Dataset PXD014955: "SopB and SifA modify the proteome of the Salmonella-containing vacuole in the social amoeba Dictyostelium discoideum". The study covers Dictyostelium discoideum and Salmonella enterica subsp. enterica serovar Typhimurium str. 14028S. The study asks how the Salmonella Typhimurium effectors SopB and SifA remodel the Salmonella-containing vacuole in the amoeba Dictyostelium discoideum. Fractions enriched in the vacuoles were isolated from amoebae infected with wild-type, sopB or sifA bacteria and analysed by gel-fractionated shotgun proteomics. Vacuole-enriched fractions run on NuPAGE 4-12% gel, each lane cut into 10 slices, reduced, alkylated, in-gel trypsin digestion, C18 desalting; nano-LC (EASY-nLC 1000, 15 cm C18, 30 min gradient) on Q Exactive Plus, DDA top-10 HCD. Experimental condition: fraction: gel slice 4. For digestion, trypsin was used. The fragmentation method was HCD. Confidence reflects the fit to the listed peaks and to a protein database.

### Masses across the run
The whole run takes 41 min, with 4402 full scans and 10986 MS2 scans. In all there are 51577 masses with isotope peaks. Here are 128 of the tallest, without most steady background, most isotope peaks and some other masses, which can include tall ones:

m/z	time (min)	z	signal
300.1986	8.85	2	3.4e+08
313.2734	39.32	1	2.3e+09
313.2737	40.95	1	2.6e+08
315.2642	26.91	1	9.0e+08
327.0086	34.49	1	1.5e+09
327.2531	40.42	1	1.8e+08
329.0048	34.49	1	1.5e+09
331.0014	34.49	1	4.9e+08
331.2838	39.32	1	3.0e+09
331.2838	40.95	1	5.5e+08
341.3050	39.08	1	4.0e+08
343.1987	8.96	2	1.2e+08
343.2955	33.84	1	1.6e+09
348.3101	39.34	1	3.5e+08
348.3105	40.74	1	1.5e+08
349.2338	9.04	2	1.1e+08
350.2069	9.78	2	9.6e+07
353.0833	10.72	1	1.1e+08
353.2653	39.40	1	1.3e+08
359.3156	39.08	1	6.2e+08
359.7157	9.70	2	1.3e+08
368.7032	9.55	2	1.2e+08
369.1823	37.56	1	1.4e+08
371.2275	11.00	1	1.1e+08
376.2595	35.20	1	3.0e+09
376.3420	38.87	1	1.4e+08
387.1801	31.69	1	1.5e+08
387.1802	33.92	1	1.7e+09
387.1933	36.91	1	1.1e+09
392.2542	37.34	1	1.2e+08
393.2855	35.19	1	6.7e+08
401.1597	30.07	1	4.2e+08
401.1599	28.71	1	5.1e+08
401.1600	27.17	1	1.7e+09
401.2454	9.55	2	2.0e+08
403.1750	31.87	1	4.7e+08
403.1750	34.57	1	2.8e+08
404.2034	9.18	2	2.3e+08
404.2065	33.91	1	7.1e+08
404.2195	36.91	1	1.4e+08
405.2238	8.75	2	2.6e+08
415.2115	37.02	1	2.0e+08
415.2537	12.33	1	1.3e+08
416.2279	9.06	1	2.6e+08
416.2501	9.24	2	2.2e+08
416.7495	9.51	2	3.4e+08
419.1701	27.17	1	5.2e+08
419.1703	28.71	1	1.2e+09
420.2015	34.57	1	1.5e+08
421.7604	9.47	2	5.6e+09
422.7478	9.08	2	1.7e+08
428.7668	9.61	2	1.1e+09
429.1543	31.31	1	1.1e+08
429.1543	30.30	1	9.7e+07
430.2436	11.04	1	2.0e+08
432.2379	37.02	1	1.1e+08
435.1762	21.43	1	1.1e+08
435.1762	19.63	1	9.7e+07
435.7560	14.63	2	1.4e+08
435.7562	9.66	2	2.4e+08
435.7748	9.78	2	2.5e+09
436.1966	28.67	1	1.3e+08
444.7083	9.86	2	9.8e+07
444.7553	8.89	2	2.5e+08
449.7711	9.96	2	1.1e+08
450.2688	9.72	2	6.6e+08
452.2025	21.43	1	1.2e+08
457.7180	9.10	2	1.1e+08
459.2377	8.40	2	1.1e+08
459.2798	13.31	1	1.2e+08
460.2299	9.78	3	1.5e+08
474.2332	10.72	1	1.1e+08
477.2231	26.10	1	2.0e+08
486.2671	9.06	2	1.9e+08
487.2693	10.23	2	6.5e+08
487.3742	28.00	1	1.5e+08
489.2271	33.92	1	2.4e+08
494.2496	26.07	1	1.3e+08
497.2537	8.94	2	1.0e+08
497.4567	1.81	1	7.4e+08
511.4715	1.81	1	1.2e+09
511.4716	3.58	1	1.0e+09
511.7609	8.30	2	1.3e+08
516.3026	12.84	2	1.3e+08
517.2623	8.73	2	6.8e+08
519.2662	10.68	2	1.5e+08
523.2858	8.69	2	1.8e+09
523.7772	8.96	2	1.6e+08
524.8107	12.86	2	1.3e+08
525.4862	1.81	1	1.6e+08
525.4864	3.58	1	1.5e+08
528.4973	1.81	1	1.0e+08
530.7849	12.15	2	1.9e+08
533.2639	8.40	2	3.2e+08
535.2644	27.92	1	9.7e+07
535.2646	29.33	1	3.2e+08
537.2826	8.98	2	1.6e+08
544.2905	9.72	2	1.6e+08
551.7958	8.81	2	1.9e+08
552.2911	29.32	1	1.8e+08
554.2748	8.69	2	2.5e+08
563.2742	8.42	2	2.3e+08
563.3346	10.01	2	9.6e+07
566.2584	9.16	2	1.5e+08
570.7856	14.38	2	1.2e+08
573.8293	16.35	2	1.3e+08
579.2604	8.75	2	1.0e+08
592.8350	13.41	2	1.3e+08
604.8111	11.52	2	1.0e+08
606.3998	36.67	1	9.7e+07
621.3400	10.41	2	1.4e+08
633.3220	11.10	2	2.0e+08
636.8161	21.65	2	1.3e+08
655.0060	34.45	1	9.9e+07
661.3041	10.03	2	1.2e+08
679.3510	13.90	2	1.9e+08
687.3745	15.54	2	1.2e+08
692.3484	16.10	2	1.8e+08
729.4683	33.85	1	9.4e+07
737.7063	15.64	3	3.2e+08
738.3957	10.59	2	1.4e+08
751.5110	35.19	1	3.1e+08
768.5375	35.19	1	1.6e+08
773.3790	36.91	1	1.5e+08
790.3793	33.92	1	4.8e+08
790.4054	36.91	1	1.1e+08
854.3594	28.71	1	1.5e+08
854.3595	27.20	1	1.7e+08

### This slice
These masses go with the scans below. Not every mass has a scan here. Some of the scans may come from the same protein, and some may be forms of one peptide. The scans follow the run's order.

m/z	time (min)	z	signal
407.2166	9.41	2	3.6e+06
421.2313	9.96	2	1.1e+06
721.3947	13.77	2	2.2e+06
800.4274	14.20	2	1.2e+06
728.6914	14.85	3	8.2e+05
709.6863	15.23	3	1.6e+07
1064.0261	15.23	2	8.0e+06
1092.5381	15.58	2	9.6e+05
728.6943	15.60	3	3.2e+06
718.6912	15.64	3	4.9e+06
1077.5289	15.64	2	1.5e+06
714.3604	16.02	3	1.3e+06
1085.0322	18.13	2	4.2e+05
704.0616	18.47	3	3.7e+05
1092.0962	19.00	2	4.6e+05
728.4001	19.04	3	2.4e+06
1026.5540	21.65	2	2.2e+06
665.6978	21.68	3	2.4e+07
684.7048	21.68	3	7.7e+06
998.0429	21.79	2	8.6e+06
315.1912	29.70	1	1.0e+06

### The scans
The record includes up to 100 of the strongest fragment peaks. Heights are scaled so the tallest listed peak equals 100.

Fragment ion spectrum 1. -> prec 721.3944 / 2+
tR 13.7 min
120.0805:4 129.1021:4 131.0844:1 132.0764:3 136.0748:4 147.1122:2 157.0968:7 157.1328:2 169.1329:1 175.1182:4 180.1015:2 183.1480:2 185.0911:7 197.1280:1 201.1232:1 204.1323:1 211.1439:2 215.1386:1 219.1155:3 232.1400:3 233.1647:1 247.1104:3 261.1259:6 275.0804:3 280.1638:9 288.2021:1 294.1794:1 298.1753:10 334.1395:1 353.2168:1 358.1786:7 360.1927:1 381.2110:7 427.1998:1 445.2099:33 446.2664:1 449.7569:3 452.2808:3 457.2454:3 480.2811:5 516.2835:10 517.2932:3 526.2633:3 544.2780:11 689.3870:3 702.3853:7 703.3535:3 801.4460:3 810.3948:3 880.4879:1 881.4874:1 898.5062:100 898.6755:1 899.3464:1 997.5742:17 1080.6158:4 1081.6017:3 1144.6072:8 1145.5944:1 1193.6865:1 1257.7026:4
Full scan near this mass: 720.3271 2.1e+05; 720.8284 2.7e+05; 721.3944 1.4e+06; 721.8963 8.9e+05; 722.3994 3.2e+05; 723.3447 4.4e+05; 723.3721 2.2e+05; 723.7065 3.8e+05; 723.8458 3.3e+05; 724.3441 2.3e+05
Putative peptide: SPLM(ox)VPVGQATLGR [confident]
Peak assignments: y1 (175.1182) | y2 (232.1400) | y4 (446.2664) | y7 (702.3853) | y9 (898.5062) | y9^2+ (449.7569) | y10 (997.5742) | y11 (1144.6072) | y12 (1257.7026) | b2 (185.0911) | b3 (298.1753) | b4 (445.2099) | b5 (544.2780) | y9-H2O (880.4879) | y9-NH3 (881.4874) | y11-CH4SO (1080.6158) | y12-CH4SO (1193.6865) | b3-H2O (280.1638) | b4-CH4SO (381.2110) | b4-H2O (427.1998) | b5-CH4SO (480.2811) | b5-H2O (526.2633) | a2 (157.0968) | a5 (516.2835) | VP-CO internal (169.1329) | PL-CO internal (183.1480) | VP internal (197.1280) | PL internal (211.1439) | TL internal (215.1386) | M(ox)V-CO internal (219.1155) | M(ox)V internal (247.1104) | LM(ox) internal (261.1259) | VPVG internal (353.2168) | PLM(ox) internal (358.1786) | LM(ox)V internal (360.1927) | PLM(ox)V internal (457.2454)

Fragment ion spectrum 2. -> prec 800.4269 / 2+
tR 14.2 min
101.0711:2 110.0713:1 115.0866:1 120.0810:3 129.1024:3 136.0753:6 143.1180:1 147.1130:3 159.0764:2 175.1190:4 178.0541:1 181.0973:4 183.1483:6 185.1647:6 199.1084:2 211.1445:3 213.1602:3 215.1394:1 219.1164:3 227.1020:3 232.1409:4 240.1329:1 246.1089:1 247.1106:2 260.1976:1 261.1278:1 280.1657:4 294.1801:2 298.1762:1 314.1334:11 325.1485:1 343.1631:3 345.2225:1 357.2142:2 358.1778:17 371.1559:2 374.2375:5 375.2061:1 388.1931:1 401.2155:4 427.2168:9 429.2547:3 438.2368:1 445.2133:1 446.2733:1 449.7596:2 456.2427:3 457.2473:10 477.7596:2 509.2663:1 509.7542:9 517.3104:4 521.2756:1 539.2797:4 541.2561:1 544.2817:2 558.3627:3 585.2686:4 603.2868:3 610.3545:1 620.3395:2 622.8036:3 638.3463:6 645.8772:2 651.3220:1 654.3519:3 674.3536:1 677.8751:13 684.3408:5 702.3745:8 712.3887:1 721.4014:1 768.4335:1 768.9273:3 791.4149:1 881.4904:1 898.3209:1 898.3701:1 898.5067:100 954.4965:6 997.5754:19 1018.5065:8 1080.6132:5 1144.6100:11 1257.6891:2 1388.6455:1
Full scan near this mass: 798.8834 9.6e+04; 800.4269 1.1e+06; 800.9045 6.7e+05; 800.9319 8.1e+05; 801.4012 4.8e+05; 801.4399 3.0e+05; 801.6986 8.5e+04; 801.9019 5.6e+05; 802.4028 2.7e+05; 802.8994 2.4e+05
Against scan 1, this peptide measures about 158.07 Da heavier. The peaks in common include that scan's y1, y2, y4, y9, y9^2+, y10, y11 and y12. Shifted by that mass: that scan's b2 to 343.1631 (b4 here), b3 to 456.2427 (b5 here), b4 to 603.2868 (b6 here).
Putative peptide: TGSPLM(ox)VPVGQATLGR [confident]
Peak assignments: y1 (175.1190) | y2 (232.1409) | y3 (345.2225) | y4 (446.2733) | y5 (517.3104) | y9 (898.5067) | y9^2+ (449.7596) | y10 (997.5754) | y11 (1144.6100) | y12 (1257.6891) | y13^2+ (677.8751) | y14^2+ (721.4014) | b2 (159.0764) | b3 (246.1089) | b4 (343.1631) | b5 (456.2427) | b6 (603.2868) | y9-NH3 (881.4904) | y11-CH4SO (1080.6132) | y12-H2O^2+ (620.3395) | y13-CH4SO^2+ (645.8772) | y14-H2O^2+ (712.3887) | b4-H2O (325.1485) | b5-H2O (438.2368) | b6-CH4SO (539.2797) | b6-H2O (585.2686) | b7-CH4SO (638.3463) | b7-H2O (684.3408) | parent-CH4SO^2+ (768.4335) | parent-H2O^2+ (791.4149) | PL-CO internal (183.1483) | PL internal (211.1445) | TL internal (215.1394) | M(ox)V-CO internal (219.1164) | M(ox)V internal (247.1106) | LM(ox) internal (261.1278) | SPL-H2O internal (280.1657) | SPL internal (298.1762) | PLM(ox) internal (358.1778) | SPLM(ox) internal (445.2133) | PLM(ox)V internal (457.2473) | Imm-Q (101.0711)

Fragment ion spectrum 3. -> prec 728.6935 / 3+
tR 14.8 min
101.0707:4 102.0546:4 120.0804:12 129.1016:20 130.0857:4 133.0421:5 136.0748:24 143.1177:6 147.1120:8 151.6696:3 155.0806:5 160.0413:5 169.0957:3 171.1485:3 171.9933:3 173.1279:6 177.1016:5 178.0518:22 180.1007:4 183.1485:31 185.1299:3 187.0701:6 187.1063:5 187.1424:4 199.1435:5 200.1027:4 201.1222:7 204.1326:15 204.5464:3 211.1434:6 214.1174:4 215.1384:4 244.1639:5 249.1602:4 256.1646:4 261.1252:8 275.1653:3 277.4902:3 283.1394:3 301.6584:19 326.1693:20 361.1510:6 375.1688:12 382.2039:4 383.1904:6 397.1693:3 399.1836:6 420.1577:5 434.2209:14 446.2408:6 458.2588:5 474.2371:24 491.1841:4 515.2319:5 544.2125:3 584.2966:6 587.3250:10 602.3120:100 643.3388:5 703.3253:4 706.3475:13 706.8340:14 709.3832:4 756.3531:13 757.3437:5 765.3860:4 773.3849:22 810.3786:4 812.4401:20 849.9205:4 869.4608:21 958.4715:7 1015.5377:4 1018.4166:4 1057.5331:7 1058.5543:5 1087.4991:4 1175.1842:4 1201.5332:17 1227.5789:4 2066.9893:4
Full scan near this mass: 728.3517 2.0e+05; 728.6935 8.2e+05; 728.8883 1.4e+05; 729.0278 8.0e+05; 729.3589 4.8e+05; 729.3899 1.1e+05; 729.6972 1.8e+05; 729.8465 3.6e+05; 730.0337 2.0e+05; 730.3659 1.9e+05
Putative peptide: IM(ox)NVIGEPIDGC(cam)GPIPATE(cam)K [leaning]
Peak assignments: y1 (147.1120) | y3 (434.2209) | y5 (602.3120) | y5^2+ (301.6584) | y7 (812.4401) | y8 (869.4608) | y11 (1201.5332) | y13^2+ (706.3475) | b2 (261.1252) | b3 (375.1688) | b4 (474.2371) | b5 (587.3250) | b7 (773.3849) | y1-H2O (129.1016) | y1-NH3 (130.0857) | y5-H2O (584.2966) | b7-CH4SO (709.3832) | b7-NH3 (756.3531) | a4 (446.2408) | GP internal (155.0806) | PA internal (169.0957) | PI-CO internal (183.1485) | GE internal (187.0701) | PI internal (211.1434) | NV internal (214.1174) | PID internal (326.1693) | M(ox)NV internal (361.1510) | PIDG internal (383.1904) | Imm-E (102.0546) | Imm-C(cam) (133.0421)

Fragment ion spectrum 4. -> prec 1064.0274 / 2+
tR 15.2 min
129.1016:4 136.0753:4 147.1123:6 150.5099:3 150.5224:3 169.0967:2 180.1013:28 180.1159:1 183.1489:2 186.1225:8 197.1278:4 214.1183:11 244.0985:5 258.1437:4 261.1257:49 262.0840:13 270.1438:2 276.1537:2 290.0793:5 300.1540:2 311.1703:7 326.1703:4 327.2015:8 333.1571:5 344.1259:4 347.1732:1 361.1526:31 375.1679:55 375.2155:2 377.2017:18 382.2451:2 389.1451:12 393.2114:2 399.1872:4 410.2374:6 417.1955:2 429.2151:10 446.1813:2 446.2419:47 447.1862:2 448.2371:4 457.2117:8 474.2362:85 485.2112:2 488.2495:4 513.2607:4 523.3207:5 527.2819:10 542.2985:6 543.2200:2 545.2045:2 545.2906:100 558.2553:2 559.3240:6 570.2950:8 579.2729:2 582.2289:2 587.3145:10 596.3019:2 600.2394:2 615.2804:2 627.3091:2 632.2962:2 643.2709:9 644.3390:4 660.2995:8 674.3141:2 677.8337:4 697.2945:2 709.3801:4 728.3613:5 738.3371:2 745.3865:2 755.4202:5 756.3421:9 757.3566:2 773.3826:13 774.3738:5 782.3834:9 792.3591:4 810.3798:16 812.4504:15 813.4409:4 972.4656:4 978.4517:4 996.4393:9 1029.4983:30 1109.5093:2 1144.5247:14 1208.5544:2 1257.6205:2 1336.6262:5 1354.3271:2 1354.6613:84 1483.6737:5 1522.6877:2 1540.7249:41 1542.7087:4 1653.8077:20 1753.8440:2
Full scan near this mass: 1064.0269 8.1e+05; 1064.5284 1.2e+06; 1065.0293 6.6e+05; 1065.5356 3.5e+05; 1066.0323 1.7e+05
Putative peptide: IM(ox)NVIGEPIDGC(cam)GPIPATEK [confident]
Peak assignments: y1 (147.1123) | y2 (276.1537) | y3 (377.2017) | y4 (448.2371) | y5 (545.2906) | y7 (755.4202) | y8 (812.4504) | y10 (1029.4983) | y11 (1144.5247) | y13 (1354.6613) | y13^2+ (677.8337) | y15 (1540.7249) | y16 (1653.8077) | b2 (261.1257) | b3 (375.1679) | b4 (474.2362) | b5 (587.3145) | b6 (644.3390) | b7 (773.3826) | y1-H2O (129.1016) | y2-H2O (258.1437) | y5-H2O (527.2819) | b2-CH4SO (197.1278) | b3-CH4SO (311.1703) | b4-CH4SO (410.2374) | b4-NH3 (457.2117) | b5-CH4SO (523.3207) | b5-NH3 (570.2950) | b6-NH3 (627.3091) | b7-CH4SO (709.3801) | a3 (347.1732) | a4 (446.2419) | a5 (559.3240) | a7 (745.3865) | PA internal (169.0967) | NV-CO internal (186.1225) | NV internal (214.1183) | M(ox)N internal (262.0840) | PAT internal (270.1438) | IGE internal (300.1540) | PID internal (326.1703) | NVI internal (327.2015) | M(ox)NV internal (361.1526) | PATE internal (399.1872) | PIDGC(cam) internal (543.2200) | PIDGC(cam)G internal (600.2394)

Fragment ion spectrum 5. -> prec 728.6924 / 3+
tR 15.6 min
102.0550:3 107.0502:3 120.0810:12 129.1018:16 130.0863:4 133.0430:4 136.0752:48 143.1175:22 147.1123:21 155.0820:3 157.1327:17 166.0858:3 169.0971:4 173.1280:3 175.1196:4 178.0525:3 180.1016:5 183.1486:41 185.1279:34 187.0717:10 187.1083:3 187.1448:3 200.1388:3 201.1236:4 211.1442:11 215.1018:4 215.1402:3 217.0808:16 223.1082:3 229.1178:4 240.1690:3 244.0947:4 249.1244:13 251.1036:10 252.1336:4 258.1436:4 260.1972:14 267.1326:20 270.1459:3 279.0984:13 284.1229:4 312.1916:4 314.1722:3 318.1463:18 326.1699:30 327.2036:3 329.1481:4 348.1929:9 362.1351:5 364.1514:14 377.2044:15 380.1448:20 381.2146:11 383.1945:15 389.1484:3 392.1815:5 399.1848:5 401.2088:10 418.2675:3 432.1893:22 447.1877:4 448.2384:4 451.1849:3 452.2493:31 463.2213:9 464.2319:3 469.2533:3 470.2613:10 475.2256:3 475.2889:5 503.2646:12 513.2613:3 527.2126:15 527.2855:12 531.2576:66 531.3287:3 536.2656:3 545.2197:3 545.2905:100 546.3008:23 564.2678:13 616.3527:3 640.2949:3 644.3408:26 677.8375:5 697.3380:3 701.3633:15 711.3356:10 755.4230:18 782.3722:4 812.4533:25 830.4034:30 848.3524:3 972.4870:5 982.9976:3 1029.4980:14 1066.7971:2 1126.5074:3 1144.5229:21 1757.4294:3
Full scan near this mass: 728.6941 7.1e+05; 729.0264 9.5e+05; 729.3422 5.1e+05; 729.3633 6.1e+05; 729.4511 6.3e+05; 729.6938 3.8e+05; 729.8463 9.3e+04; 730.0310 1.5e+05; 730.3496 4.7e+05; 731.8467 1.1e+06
Against scan 4, this peptide measures about 57.02 Da heavier. Recurring here: scan 4's y3, y4, y5, y7, y8, y10, y11 and y13^2+. Moved by the same mass: that scan's b2 to 318.1463, b3 to 432.1893, b4 to 531.2576, b5 to 644.3408, b6 to 701.3633.
Putative peptide: (cam)-IM(ox)NVIGEPIDGC(cam)GPIPATEK [fairly confident]
Peak assignments: y1 (147.1123) | y3 (377.2044) | y4 (448.2384) | y5 (545.2905) | y7 (755.4230) | y8 (812.4533) | y9 (972.4870) | y10 (1029.4980) | y11 (1144.5229) | y13^2+ (677.8375) | b2 (318.1463) | b3 (432.1893) | b4 (531.2576) | b5 (644.3408) | b6 (701.3633) | b7 (830.4034) | y1-H2O (129.1018) | y1-NH3 (130.0863) | y2-H2O (258.1436) | y3-H2O^2+ (180.1016) | y5-H2O (527.2855) | y11-H2O (1126.5074) | a1 (143.1175) | a4 (503.2646) | GP internal (155.0820) | PA internal (169.0971) | PI-CO internal (183.1486) | GE internal (187.0717) | ID-CO internal (201.1236) | PI internal (211.1442) | ID internal (229.1178) | PAT-H2O internal (252.1336) | PAT internal (270.1459) | GEP internal (284.1229) | PID internal (326.1699) | NVI internal (327.2036) | PATE internal (399.1848) | Imm-E (102.0550) | Imm-C(cam) (133.0430)

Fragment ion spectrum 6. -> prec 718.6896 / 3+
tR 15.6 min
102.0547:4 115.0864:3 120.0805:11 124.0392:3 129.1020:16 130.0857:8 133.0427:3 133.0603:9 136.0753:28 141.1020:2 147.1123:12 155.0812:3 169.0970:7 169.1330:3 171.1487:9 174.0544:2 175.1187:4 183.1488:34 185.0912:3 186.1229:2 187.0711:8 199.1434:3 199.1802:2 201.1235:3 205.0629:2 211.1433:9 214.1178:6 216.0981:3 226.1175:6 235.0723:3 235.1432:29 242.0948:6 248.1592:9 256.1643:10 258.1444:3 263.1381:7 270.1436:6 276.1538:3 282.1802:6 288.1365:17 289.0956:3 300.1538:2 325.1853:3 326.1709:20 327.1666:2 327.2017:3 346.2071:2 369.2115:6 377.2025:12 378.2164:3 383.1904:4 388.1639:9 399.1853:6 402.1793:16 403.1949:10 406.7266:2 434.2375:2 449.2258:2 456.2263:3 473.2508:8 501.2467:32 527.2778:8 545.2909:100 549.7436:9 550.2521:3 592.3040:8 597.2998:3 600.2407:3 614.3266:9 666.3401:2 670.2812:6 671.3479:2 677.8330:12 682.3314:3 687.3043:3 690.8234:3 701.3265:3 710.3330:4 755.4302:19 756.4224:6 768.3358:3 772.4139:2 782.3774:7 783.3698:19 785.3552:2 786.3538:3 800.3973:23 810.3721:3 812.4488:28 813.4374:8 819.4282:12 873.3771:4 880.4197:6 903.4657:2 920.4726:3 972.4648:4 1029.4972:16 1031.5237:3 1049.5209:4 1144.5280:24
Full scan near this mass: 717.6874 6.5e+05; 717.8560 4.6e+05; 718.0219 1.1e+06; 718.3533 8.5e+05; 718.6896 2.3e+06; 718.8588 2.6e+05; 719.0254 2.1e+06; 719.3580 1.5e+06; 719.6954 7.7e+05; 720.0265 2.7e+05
Relative to scan 4, this peptide measures about 27.01 Da heavier. Recurring here: scan 4's y2, y3, y5, y7, y8, y10, y11 and y13^2+. Moved by the same mass: scan 4's b2 to 288.1365, b3 to 402.1793, b4 to 501.2467, b5 to 614.3266, b6 to 671.3479.
Putative peptide: (carb)-IMNVIGEPIDGC(cam)GPIPATEK [fairly confident]
Peak assignments: y1 (147.1123) | y2 (276.1538) | y3 (377.2025) | y5 (545.2909) | y7 (755.4302) | y7^2+ (378.2164) | y8 (812.4488) | y8^2+ (406.7266) | y10 (1029.4972) | y11 (1144.5280) | y13^2+ (677.8330) | b2 (288.1365) | b3 (402.1793) | b4 (501.2467) | b5 (614.3266) | b6 (671.3479) | b7 (800.3973) | y1-NH3 (130.0857) | y2-H2O (258.1444) | y5-H2O (527.2778) | y7-H2O^2+ (369.2115) | b5-NH3 (597.2998) | b7-H2O (782.3774) | b7-NH3 (783.3698) | b8-NH3 (880.4197) | a1 (129.1020) | a4 (473.2508) | PA-CO internal (141.1020) | GP internal (155.0812) | PA internal (169.0970) | PI-CO internal (183.1488) | NV-CO internal (186.1229) | GE internal (187.0711) | PI internal (211.1433) | NV internal (214.1178) | PAT internal (270.1436) | IPA internal (282.1802) | IGE internal (300.1538) | PID internal (326.1709) | NVI internal (327.2017) | PIDG internal (383.1904) | PATE internal (399.1853) | PIDGC(cam)G internal (600.2407) | Imm-E (102.0547) | Imm-C(cam) (133.0427)

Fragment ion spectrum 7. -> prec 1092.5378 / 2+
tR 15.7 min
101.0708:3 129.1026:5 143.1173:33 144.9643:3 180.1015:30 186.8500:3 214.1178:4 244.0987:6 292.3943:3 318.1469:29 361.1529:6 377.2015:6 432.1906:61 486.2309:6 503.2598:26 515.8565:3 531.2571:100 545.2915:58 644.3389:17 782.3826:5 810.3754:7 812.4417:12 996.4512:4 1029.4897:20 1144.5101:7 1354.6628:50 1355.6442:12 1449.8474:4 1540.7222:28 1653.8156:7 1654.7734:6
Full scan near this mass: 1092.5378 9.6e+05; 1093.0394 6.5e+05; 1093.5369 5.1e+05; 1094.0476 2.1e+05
Same neutral mass as scan 5, at another charge and at about the same time. The peaks in common include that scan's b3, b4, b5, y3, y5, y8, y10 and y11.
Putative peptide: (cam)-IM(ox)NVIGEPIDGC(cam)GPIPATEK [fairly confident]
Peak assignments: y3 (377.2015) | y5 (545.2915) | y8 (812.4417) | y10 (1029.4897) | y11 (1144.5101) | y13 (1354.6628) | y15 (1540.7222) | y16 (1653.8156) | b2 (318.1469) | b3 (432.1906) | b4 (531.2571) | b5 (644.3389) | y1-H2O (129.1026) | a1 (143.1173) | a4 (503.2598) | NV internal (214.1178) | M(ox)NV internal (361.1529)

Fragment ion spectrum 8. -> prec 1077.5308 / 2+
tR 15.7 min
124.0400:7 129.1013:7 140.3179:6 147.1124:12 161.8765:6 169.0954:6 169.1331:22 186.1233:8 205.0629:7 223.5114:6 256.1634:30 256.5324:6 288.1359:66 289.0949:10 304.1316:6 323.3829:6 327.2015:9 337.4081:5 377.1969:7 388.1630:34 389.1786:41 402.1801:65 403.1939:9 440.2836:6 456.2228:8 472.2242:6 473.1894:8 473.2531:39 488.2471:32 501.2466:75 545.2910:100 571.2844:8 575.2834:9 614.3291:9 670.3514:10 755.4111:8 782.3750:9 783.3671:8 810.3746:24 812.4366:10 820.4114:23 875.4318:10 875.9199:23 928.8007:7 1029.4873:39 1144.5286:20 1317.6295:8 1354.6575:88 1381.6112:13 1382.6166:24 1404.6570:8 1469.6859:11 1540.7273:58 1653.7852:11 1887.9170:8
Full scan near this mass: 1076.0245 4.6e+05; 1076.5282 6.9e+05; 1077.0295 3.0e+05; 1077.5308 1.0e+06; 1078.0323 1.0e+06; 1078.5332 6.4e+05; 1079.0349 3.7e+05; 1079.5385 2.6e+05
Same neutral mass as scan 6, in a different charge state and at about the same time. Recurring here: scan 6's b4, b5, y1, y3, y5, y8, y10 and y11.
Putative peptide: (carb)-IMNVIGEPIDGC(cam)GPIPATEK [leaning]
Peak assignments: y1 (147.1124) | y3 (377.1969) | y5 (545.2910) | y7 (755.4111) | y8 (812.4366) | y10 (1029.4873) | y11 (1144.5286) | y13 (1354.6575) | y15 (1540.7273) | y16 (1653.7852) | b2 (288.1359) | b3 (402.1801) | b4 (501.2466) | b5 (614.3291) | b7-H2O (782.3750) | b7-NH3 (783.3671) | b13-H2O (1381.6112) | b13-NH3 (1382.6166) | a1 (129.1013) | a4 (473.2531) | PA internal (169.0954) | NVI internal (327.2015)

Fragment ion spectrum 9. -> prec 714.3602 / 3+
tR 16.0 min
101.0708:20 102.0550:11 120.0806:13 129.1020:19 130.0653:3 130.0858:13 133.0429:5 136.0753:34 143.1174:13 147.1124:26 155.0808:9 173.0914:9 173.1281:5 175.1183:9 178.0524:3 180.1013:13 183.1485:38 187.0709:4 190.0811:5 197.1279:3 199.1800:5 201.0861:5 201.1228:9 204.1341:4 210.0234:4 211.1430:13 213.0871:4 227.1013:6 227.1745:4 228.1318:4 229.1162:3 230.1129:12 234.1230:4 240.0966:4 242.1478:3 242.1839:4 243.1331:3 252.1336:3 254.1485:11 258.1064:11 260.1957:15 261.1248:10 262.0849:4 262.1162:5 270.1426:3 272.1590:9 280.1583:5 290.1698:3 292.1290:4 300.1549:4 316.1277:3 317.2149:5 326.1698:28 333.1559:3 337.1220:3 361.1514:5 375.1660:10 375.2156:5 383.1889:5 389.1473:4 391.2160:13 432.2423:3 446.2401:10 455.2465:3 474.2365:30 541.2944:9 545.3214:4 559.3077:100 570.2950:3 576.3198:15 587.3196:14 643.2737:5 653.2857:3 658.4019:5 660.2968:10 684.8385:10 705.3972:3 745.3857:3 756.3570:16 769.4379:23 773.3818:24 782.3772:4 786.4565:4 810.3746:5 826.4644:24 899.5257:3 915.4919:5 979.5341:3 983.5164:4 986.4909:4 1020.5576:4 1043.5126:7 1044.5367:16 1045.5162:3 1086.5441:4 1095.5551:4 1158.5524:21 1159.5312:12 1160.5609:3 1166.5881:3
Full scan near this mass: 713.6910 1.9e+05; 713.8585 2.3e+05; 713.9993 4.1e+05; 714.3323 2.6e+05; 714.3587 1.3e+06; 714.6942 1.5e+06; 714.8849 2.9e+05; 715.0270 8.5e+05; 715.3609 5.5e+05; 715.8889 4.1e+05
Against scan 4, the neutral mass is about 14.02 Da heavier. Recurring here: that scan's b2, b3, b4, b5, b7 and y1. Shifted by that mass: that scan's y2 to 290.1698, y3 to 391.2160, y5 to 559.3077, y7 to 769.4379, y8 to 826.4644.
Putative peptide: IM(ox)NVIGEPIDGC(cam)GPIPATE(me)K [fairly confident]
Peak assignments: y1 (147.1124) | y2 (290.1698) | y3 (391.2160) | y5 (559.3077) | y5^2+ (280.1583) | y7 (769.4379) | y8 (826.4644) | y9 (986.4909) | y10 (1043.5126) | y11 (1158.5524) | y13^2+ (684.8385) | b2 (261.1248) | b3 (375.1660) | b4 (474.2365) | b5 (587.3196) | b7 (773.3818) | b9 (983.5164) | y1-H2O (129.1020) | y1-NH3 (130.0858) | y2-H2O (272.1590) | y5-H2O (541.2944) | b2-CH4SO (197.1279) | b5-NH3 (570.2950) | b7-NH3 (756.3570) | a4 (446.2401) | a7 (745.3857) | GP internal (155.0808) | AT internal (173.0914) | PI-CO internal (183.1485) | GE internal (187.0709) | ID-CO internal (201.1228) | PI internal (211.1430) | EP internal (227.1013) | ID internal (229.1162) | PAT-H2O internal (252.1336) | M(ox)N internal (262.0849) | PAT internal (270.1426) | IGE internal (300.1549) | PID internal (326.1698) | M(ox)NV internal (361.1514) | PIDG internal (383.1889) | Imm-E (102.0550) | Imm-C(cam) (133.0429)

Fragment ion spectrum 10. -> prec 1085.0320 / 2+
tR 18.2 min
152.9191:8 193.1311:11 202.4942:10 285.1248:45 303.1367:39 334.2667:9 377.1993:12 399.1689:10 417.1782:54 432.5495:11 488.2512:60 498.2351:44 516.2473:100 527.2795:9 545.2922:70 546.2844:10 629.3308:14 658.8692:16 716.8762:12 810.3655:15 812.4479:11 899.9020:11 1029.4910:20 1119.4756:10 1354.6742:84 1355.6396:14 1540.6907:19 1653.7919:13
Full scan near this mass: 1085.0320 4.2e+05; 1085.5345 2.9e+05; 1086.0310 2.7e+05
Putative peptide: (ac)-IM(ox)NVIGEPIDGC(cam)GPIPATEK [tentative]
Peak assignments: y3 (377.1993) | y5 (545.2922) | y8 (812.4479) | y10 (1029.4910) | y13 (1354.6742) | y16 (1653.7919) | b2 (303.1367) | b3 (417.1782) | b4 (516.2473) | b5 (629.3308) | y5-H2O (527.2795) | b2-H2O (285.1248) | b3-H2O (399.1689) | b4-H2O (498.2351) | a4 (488.2512)

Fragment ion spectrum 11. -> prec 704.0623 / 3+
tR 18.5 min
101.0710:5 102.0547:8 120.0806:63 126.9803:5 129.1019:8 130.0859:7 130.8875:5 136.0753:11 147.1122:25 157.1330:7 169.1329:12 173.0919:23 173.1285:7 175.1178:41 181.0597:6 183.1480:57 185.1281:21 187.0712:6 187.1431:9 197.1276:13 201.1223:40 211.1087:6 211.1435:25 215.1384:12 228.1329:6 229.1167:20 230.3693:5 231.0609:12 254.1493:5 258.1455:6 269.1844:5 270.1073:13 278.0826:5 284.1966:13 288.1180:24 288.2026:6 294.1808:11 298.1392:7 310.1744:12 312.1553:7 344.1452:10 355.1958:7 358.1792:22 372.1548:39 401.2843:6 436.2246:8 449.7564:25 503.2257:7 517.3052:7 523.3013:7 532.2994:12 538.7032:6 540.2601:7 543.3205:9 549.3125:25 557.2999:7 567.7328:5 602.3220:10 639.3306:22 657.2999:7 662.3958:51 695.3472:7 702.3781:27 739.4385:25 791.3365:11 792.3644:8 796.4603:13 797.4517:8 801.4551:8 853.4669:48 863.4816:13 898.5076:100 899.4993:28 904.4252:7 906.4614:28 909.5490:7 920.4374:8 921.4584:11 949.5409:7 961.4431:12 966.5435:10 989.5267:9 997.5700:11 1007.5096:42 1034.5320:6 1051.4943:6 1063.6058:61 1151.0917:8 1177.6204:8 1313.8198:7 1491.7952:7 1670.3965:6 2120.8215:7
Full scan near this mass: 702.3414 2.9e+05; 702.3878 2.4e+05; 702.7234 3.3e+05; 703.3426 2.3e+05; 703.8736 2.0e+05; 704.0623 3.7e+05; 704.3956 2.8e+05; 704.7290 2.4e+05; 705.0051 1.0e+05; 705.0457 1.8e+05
Relative to scan 2, this peptide measures about 510.33 Da heavier. The peaks in common include scan 2's y1, y5, y9, y9^2+ and y10.
Putative peptide: ALVLNTGSPLM(ox)VPVGQATLGR [confident]
Peak assignments: y1 (175.1178) | y5 (517.3052) | y7 (702.3781) | y8 (801.4551) | y9 (898.5076) | y9^2+ (449.7564) | y10 (997.5700) | b2 (185.1281) | b3 (284.1966) | b9 (853.4669) | b10 (966.5435) | b10-NH3 (949.5409) | a2 (157.1330) | PVG internal (254.1493) | GSPL internal (355.1958) | PLM(ox) internal (358.1792) | Imm-Q (101.0710)

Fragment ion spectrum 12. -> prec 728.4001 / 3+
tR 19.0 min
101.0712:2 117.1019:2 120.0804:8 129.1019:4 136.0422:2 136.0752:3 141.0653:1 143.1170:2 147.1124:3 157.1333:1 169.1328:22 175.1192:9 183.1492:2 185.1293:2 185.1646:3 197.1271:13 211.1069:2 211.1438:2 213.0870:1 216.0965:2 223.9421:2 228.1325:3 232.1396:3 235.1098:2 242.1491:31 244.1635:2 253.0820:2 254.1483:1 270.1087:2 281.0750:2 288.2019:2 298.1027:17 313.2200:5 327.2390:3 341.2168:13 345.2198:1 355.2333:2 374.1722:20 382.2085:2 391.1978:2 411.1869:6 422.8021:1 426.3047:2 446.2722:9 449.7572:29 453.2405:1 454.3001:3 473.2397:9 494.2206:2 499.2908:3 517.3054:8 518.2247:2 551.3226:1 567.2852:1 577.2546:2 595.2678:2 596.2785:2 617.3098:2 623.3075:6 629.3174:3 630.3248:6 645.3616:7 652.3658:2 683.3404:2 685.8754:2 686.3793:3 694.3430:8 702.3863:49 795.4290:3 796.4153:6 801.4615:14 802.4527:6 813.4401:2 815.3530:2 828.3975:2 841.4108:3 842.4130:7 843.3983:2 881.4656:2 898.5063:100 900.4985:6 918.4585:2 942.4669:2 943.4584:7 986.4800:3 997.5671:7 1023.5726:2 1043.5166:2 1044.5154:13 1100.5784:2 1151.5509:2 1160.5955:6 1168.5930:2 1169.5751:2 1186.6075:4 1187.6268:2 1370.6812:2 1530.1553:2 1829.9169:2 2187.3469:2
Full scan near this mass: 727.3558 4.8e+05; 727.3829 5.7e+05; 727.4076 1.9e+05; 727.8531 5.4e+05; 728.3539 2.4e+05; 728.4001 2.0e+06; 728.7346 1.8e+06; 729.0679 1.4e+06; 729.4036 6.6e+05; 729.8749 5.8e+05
Against scan 11, the neutral mass is about 73.01 Da heavier. The peaks in common include scan 11's y1, y5, y7, y8, y9, y9^2+ and y10.
Putative peptide: GALVLNTGSPLM(diox)VPVGQATLGR [fairly confident]
Peak assignments: y1 (175.1192) | y2 (232.1396) | y3 (345.2198) | y4 (446.2722) | y5 (517.3054) | y6 (645.3616) | y7 (702.3863) | y8 (801.4615) | y9 (898.5063) | y9^2+ (449.7572) | y10 (997.5671) | y10^2+ (499.2908) | y11 (1160.5955) | y13^2+ (685.8754) | b3 (242.1491) | b4 (341.2168) | b5 (454.3001) | b9 (813.4401) | b11 (1023.5726) | b12 (1186.6075) | b6-NH3 (551.3226) | b7-NH3 (652.3658) | b9-H2O (795.4290) | b9-NH3 (796.4153) | b12-H2O (1168.5930) | b12-NH3 (1169.5751) | a2 (101.0712) | a4 (313.2200) | a5 (426.3047) | AL-CO internal (157.1333) | VP-CO internal (169.1328) | PL-CO internal (183.1492) | AL internal (185.1293) | VP internal (197.1271) | PL internal (211.1438) | NT internal (216.0965) | LN internal (228.1325) | PVG internal (254.1483) | PLM(diox) internal (374.1722) | PVGQ internal (382.2085) | PVGQA internal (453.2405) | PLM(diox)V internal (473.2397) | y13^2+ 13C (686.3793)

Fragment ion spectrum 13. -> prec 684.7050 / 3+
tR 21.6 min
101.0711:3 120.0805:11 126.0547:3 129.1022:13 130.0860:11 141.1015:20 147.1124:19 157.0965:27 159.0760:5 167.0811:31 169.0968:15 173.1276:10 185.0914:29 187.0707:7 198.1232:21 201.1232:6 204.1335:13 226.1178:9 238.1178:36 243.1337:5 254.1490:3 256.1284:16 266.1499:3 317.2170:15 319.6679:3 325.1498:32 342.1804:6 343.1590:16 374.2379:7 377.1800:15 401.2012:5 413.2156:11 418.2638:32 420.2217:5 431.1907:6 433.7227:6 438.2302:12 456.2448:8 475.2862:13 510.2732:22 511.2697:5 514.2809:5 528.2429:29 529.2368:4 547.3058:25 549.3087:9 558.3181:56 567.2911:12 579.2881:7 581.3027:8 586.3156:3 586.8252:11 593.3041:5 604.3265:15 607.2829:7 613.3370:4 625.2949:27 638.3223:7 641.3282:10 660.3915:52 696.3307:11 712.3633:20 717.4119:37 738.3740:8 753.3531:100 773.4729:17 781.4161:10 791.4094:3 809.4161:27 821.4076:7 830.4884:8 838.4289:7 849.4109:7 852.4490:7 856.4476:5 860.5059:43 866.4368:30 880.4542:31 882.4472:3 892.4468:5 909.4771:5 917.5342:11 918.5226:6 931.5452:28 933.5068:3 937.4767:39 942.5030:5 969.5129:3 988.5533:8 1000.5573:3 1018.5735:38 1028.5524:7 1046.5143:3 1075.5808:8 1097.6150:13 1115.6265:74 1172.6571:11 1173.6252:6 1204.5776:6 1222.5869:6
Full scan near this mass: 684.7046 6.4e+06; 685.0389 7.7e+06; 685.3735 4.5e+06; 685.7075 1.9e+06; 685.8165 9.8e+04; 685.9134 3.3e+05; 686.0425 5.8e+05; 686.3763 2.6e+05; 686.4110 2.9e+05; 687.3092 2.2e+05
Putative peptide: no reliable match

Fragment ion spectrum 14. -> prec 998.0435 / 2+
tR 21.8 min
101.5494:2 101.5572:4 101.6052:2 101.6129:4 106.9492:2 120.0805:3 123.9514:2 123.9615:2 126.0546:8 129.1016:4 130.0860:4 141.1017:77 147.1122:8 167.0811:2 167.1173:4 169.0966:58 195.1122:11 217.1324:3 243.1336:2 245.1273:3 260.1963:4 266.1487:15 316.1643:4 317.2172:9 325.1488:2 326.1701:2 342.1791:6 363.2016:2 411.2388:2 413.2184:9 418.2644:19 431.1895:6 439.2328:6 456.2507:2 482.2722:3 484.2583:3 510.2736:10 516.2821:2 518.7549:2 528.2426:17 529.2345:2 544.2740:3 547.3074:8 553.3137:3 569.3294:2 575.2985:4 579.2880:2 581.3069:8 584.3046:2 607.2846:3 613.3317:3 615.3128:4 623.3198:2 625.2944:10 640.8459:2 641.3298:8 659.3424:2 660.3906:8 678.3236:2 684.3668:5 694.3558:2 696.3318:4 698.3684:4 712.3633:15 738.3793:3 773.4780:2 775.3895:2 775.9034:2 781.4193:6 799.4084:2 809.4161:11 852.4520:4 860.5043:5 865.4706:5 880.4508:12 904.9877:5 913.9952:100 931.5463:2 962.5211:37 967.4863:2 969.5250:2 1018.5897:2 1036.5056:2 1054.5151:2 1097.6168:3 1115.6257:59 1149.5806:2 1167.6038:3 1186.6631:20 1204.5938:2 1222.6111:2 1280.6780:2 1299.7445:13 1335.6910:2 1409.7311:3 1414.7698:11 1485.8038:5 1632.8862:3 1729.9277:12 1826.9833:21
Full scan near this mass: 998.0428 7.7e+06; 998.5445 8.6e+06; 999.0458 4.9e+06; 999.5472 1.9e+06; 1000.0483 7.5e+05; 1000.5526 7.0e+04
Putative peptide: APPPFADLAPSASILETGIK [confident]
Peak assignments: y1 (147.1122) | y2 (260.1963) | y3 (317.2172) | y4 (418.2644) | y5 (547.3074) | y6 (660.3906) | y7 (773.4780) | y8 (860.5043) | y9 (931.5463) | y11 (1115.6257) | y12 (1186.6631) | y13 (1299.7445) | y14 (1414.7698) | y15 (1485.8038) | y16 (1632.8862) | y17 (1729.9277) | y17^2+ (865.4706) | y18 (1826.9833) | y18^2+ (913.9952) | y19^2+ (962.5211) | b2 (169.0966) | b3 (266.1487) | b4 (363.2016) | b5 (510.2736) | b6 (581.3069) | b7 (696.3318) | b8 (809.4161) | b9 (880.4508) | b13 (1222.6111) | b14 (1335.6910) | y1-H2O (129.1016) | y1-NH3 (130.0860) | y11-H2O (1097.6168) | y18-H2O^2+ (904.9877) | b7-H2O (678.3236) | b13-H2O (1204.5938) | a2 (141.1017) | a5 (482.2722) | a6 (553.3137) | a8 (781.4193) | PP-CO internal (167.1173) | PP internal (195.1122) | PF-CO internal (217.1324) | LE internal (243.1336) | PF internal (245.1273) | PFA internal (316.1643) | PPF internal (342.1791) | PPFA internal (413.2184) | PFAD internal (431.1895) | PPPF internal (439.2328) | PPFAD internal (528.2426) | PFADL internal (544.2740) | PSASIL internal (569.3294) | PFADLA internal (615.3128) | PPPFAD internal (625.2944) | PPFADL internal (641.3298) | Imm-F (120.0805)

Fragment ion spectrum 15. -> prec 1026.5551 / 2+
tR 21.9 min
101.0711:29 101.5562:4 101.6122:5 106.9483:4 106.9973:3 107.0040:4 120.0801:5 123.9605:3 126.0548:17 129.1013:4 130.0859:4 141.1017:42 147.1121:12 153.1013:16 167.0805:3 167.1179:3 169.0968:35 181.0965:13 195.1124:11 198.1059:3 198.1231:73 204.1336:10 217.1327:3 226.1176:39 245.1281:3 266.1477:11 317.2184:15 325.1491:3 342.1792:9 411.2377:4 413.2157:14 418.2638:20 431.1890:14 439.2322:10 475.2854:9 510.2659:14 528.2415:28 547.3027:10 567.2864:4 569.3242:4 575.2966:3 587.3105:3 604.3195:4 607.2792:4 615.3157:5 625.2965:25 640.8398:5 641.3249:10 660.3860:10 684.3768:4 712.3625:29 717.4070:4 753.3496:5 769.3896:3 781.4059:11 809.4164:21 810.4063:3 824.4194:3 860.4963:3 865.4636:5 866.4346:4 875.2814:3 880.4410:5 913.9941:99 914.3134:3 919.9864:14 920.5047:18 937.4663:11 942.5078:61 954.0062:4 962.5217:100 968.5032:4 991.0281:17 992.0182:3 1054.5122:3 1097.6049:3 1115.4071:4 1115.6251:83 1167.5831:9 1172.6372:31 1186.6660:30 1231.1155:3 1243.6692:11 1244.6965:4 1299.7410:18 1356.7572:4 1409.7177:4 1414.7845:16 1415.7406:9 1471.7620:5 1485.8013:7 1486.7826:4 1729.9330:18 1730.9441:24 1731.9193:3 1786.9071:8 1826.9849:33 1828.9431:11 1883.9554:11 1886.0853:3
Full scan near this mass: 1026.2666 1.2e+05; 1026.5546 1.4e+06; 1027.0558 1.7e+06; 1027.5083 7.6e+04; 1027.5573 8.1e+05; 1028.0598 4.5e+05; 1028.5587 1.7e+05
Compared with scan 14, this peptide measures about 57.02 Da heavier. Recurring here: that scan's y13, y14, y15, y17, y17^2+, y18, y18^2+ and y19^2+. Moved by the same mass: scan 14's b2 to 226.1176, b5 to 567.2864, b7 to 753.3496, b8 to 866.4346, b9 to 937.4663.
Putative peptide: (cam)-APPPFADLAPSASILETGIK [tentative]
Peak assignments: y1 (147.1121) | y3 (317.2184) | y4 (418.2638) | y5 (547.3027) | y6 (660.3860) | y8 (860.4963) | y11 (1115.6251) | y12 (1186.6660) | y13 (1299.7410) | y14 (1414.7845) | y15 (1485.8013) | y17 (1729.9330) | y17^2+ (865.4636) | y18 (1826.9849) | y18^2+ (913.9941) | y19^2+ (962.5217) | b2 (226.1176) | b5 (567.2864) | b7 (753.3496) | b8 (866.4346) | b9 (937.4663) | y1-H2O (129.1013) | y1-NH3 (130.0859) | y11-H2O (1097.6049) | y19-NH3^2+ (954.0062) | a1 (101.0711) | a2 (198.1231) | AP-CO internal (141.1017) | PP-CO internal (167.1179) | AP internal (169.0968) | PP internal (195.1124) | PF-CO internal (217.1327) | PF internal (245.1281) | PPF internal (342.1792) | PPFA internal (413.2157) | PFAD internal (431.1890) | PPPF internal (439.2322) | PPPFA internal (510.2659) | PPFAD internal (528.2415) | PSASIL internal (569.3242) | PPPFAD internal (625.2965) | PPFADL internal (641.3249) | Imm-F (120.0801) | y17 13C (1730.9441)

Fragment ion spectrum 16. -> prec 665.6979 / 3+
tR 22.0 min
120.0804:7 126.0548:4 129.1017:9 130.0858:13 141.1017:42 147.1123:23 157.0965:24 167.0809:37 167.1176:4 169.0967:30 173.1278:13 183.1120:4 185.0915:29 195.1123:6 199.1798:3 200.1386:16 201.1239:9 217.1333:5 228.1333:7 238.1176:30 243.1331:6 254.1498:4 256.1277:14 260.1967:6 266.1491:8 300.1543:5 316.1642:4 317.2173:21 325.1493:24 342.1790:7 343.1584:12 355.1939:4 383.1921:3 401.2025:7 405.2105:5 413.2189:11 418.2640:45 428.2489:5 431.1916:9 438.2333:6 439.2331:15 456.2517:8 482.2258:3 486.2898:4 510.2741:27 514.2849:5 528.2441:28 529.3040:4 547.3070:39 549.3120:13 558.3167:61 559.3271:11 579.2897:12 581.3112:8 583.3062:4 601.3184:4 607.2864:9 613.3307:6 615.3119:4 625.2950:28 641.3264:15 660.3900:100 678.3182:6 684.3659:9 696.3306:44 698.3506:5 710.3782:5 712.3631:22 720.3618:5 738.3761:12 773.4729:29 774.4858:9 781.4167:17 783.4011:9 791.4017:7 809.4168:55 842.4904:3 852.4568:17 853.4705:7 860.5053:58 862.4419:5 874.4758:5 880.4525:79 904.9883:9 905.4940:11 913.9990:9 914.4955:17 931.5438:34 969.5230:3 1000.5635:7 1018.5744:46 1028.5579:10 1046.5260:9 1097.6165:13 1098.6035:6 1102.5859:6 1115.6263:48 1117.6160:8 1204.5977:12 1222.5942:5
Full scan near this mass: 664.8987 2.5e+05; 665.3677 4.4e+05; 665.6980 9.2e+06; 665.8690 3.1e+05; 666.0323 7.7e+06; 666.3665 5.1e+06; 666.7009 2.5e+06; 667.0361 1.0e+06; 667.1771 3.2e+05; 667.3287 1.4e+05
Same neutral mass as scan 14, in a different charge state and at about the same time. Shared peaks include that scan's y4, y5, y6, y7, y8, y9, y11 and y18^2+.
Putative peptide: APPPFADLAPSASILETGIK [confident]
Peak assignments: y1 (147.1123) | y2 (260.1967) | y3 (317.2173) | y4 (418.2640) | y5 (547.3070) | y6 (660.3900) | y7 (773.4729) | y8 (860.5053) | y9 (931.5438) | y10 (1018.5744) | y11 (1115.6263) | y11^2+ (558.3167) | y18^2+ (913.9990) | b2 (169.0967) | b3 (266.1491) | b5 (510.2741) | b6 (581.3112) | b7 (696.3306) | b8 (809.4168) | b9 (880.4525) | y1-H2O (129.1017) | y1-NH3 (130.0858) | y4-NH3^2+ (201.1239) | y8-H2O (842.4904) | y10-H2O (1000.5635) | y11-H2O (1097.6165) | y11-NH3 (1098.6035) | y11-H2O^2+ (549.3120) | y18-H2O^2+ (904.9883) | b7-H2O (678.3182) | b8-H2O (791.4017) | b9-H2O (862.4419) | b11-H2O (1046.5260) | b13-H2O (1204.5977) | a2 (141.1017) | a8 (781.4167) | a9 (852.4568) | PS-CO internal (157.0965) | PS-H2O internal (167.0809) | PP-CO internal (167.1176) | PS internal (185.0915) | PP internal (195.1123) | APS-H2O internal (238.1176) | LE internal (243.1331) | APS internal (256.1277) | ADL internal (300.1543) | PFA internal (316.1642) | PPF internal (342.1790) | PSAS internal (343.1584) | LETG internal (401.2025) | PPFA internal (413.2189) | PFAD internal (431.1916) | PPPF internal (439.2331) | PPFAD internal (528.2441) | PFADLA internal (615.3119) | PPPFAD internal (625.2950) | PPFADL internal (641.3264) | Imm-F (120.0804) | y18-H2O^2+ 13C (905.4940) | y18^2+ 13C (914.4955)

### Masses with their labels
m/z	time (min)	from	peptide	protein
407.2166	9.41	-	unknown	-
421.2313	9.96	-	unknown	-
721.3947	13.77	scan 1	SPLM(ox)VPVGQATLGR	atp5f1b
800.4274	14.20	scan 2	TGSPLM(ox)VPVGQATLGR	atp5f1b
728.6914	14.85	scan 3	IM(ox)NVIGEPIDGC(cam)GPIPATE(cam)K (uncertain)	atp5f1b, if the peptide is right
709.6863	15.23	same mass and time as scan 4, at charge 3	IM(ox)NVIGEPIDGC(cam)GPIPATEK	atp5f1b
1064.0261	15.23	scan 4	IM(ox)NVIGEPIDGC(cam)GPIPATEK	atp5f1b
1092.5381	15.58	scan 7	(cam)-IM(ox)NVIGEPIDGC(cam)GPIPATEK	atp5f1b
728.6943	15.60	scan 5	(cam)-IM(ox)NVIGEPIDGC(cam)GPIPATEK	atp5f1b
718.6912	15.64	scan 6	(carb)-IMNVIGEPIDGC(cam)GPIPATEK	atp5f1b
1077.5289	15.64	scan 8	(carb)-IMNVIGEPIDGC(cam)GPIPATEK (uncertain)	atp5f1b, if the peptide is right
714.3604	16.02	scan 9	IM(ox)NVIGEPIDGC(cam)GPIPATE(me)K	atp5f1b
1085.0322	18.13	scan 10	(ac)-IM(ox)NVIGEPIDGC(cam)GPIPATEK (only a guess)	atp5f1b, if the peptide is right
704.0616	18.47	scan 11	ALVLNTGSPLM(ox)VPVGQATLGR	atp5f1b
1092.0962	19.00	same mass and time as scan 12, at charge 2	GALVLNTGSPLM(diox)VPVGQATLGR	atp5f1b
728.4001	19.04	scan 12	GALVLNTGSPLM(diox)VPVGQATLGR	atp5f1b
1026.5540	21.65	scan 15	(cam)-APPPFADLAPSASILETGIK (uncertain)	atp5f1b, if the peptide is right
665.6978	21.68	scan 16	APPPFADLAPSASILETGIK	atp5f1b
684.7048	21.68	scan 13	unknown	-
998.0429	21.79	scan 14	APPPFADLAPSASILETGIK	atp5f1b
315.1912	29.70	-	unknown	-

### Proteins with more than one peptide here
- Scans 1, 2, 4, 5, 6, 7, 9, 11, 12, 14 and 16: 6 peptides of ATP synthase F(1) complex catalytic subunit beta, mitochondrial (atp5f1b, Q55CS9). These scans cover residues 172-213 and 219-238 of its 651 residues. Scans 3, 8, 10 and 15 may belong here too.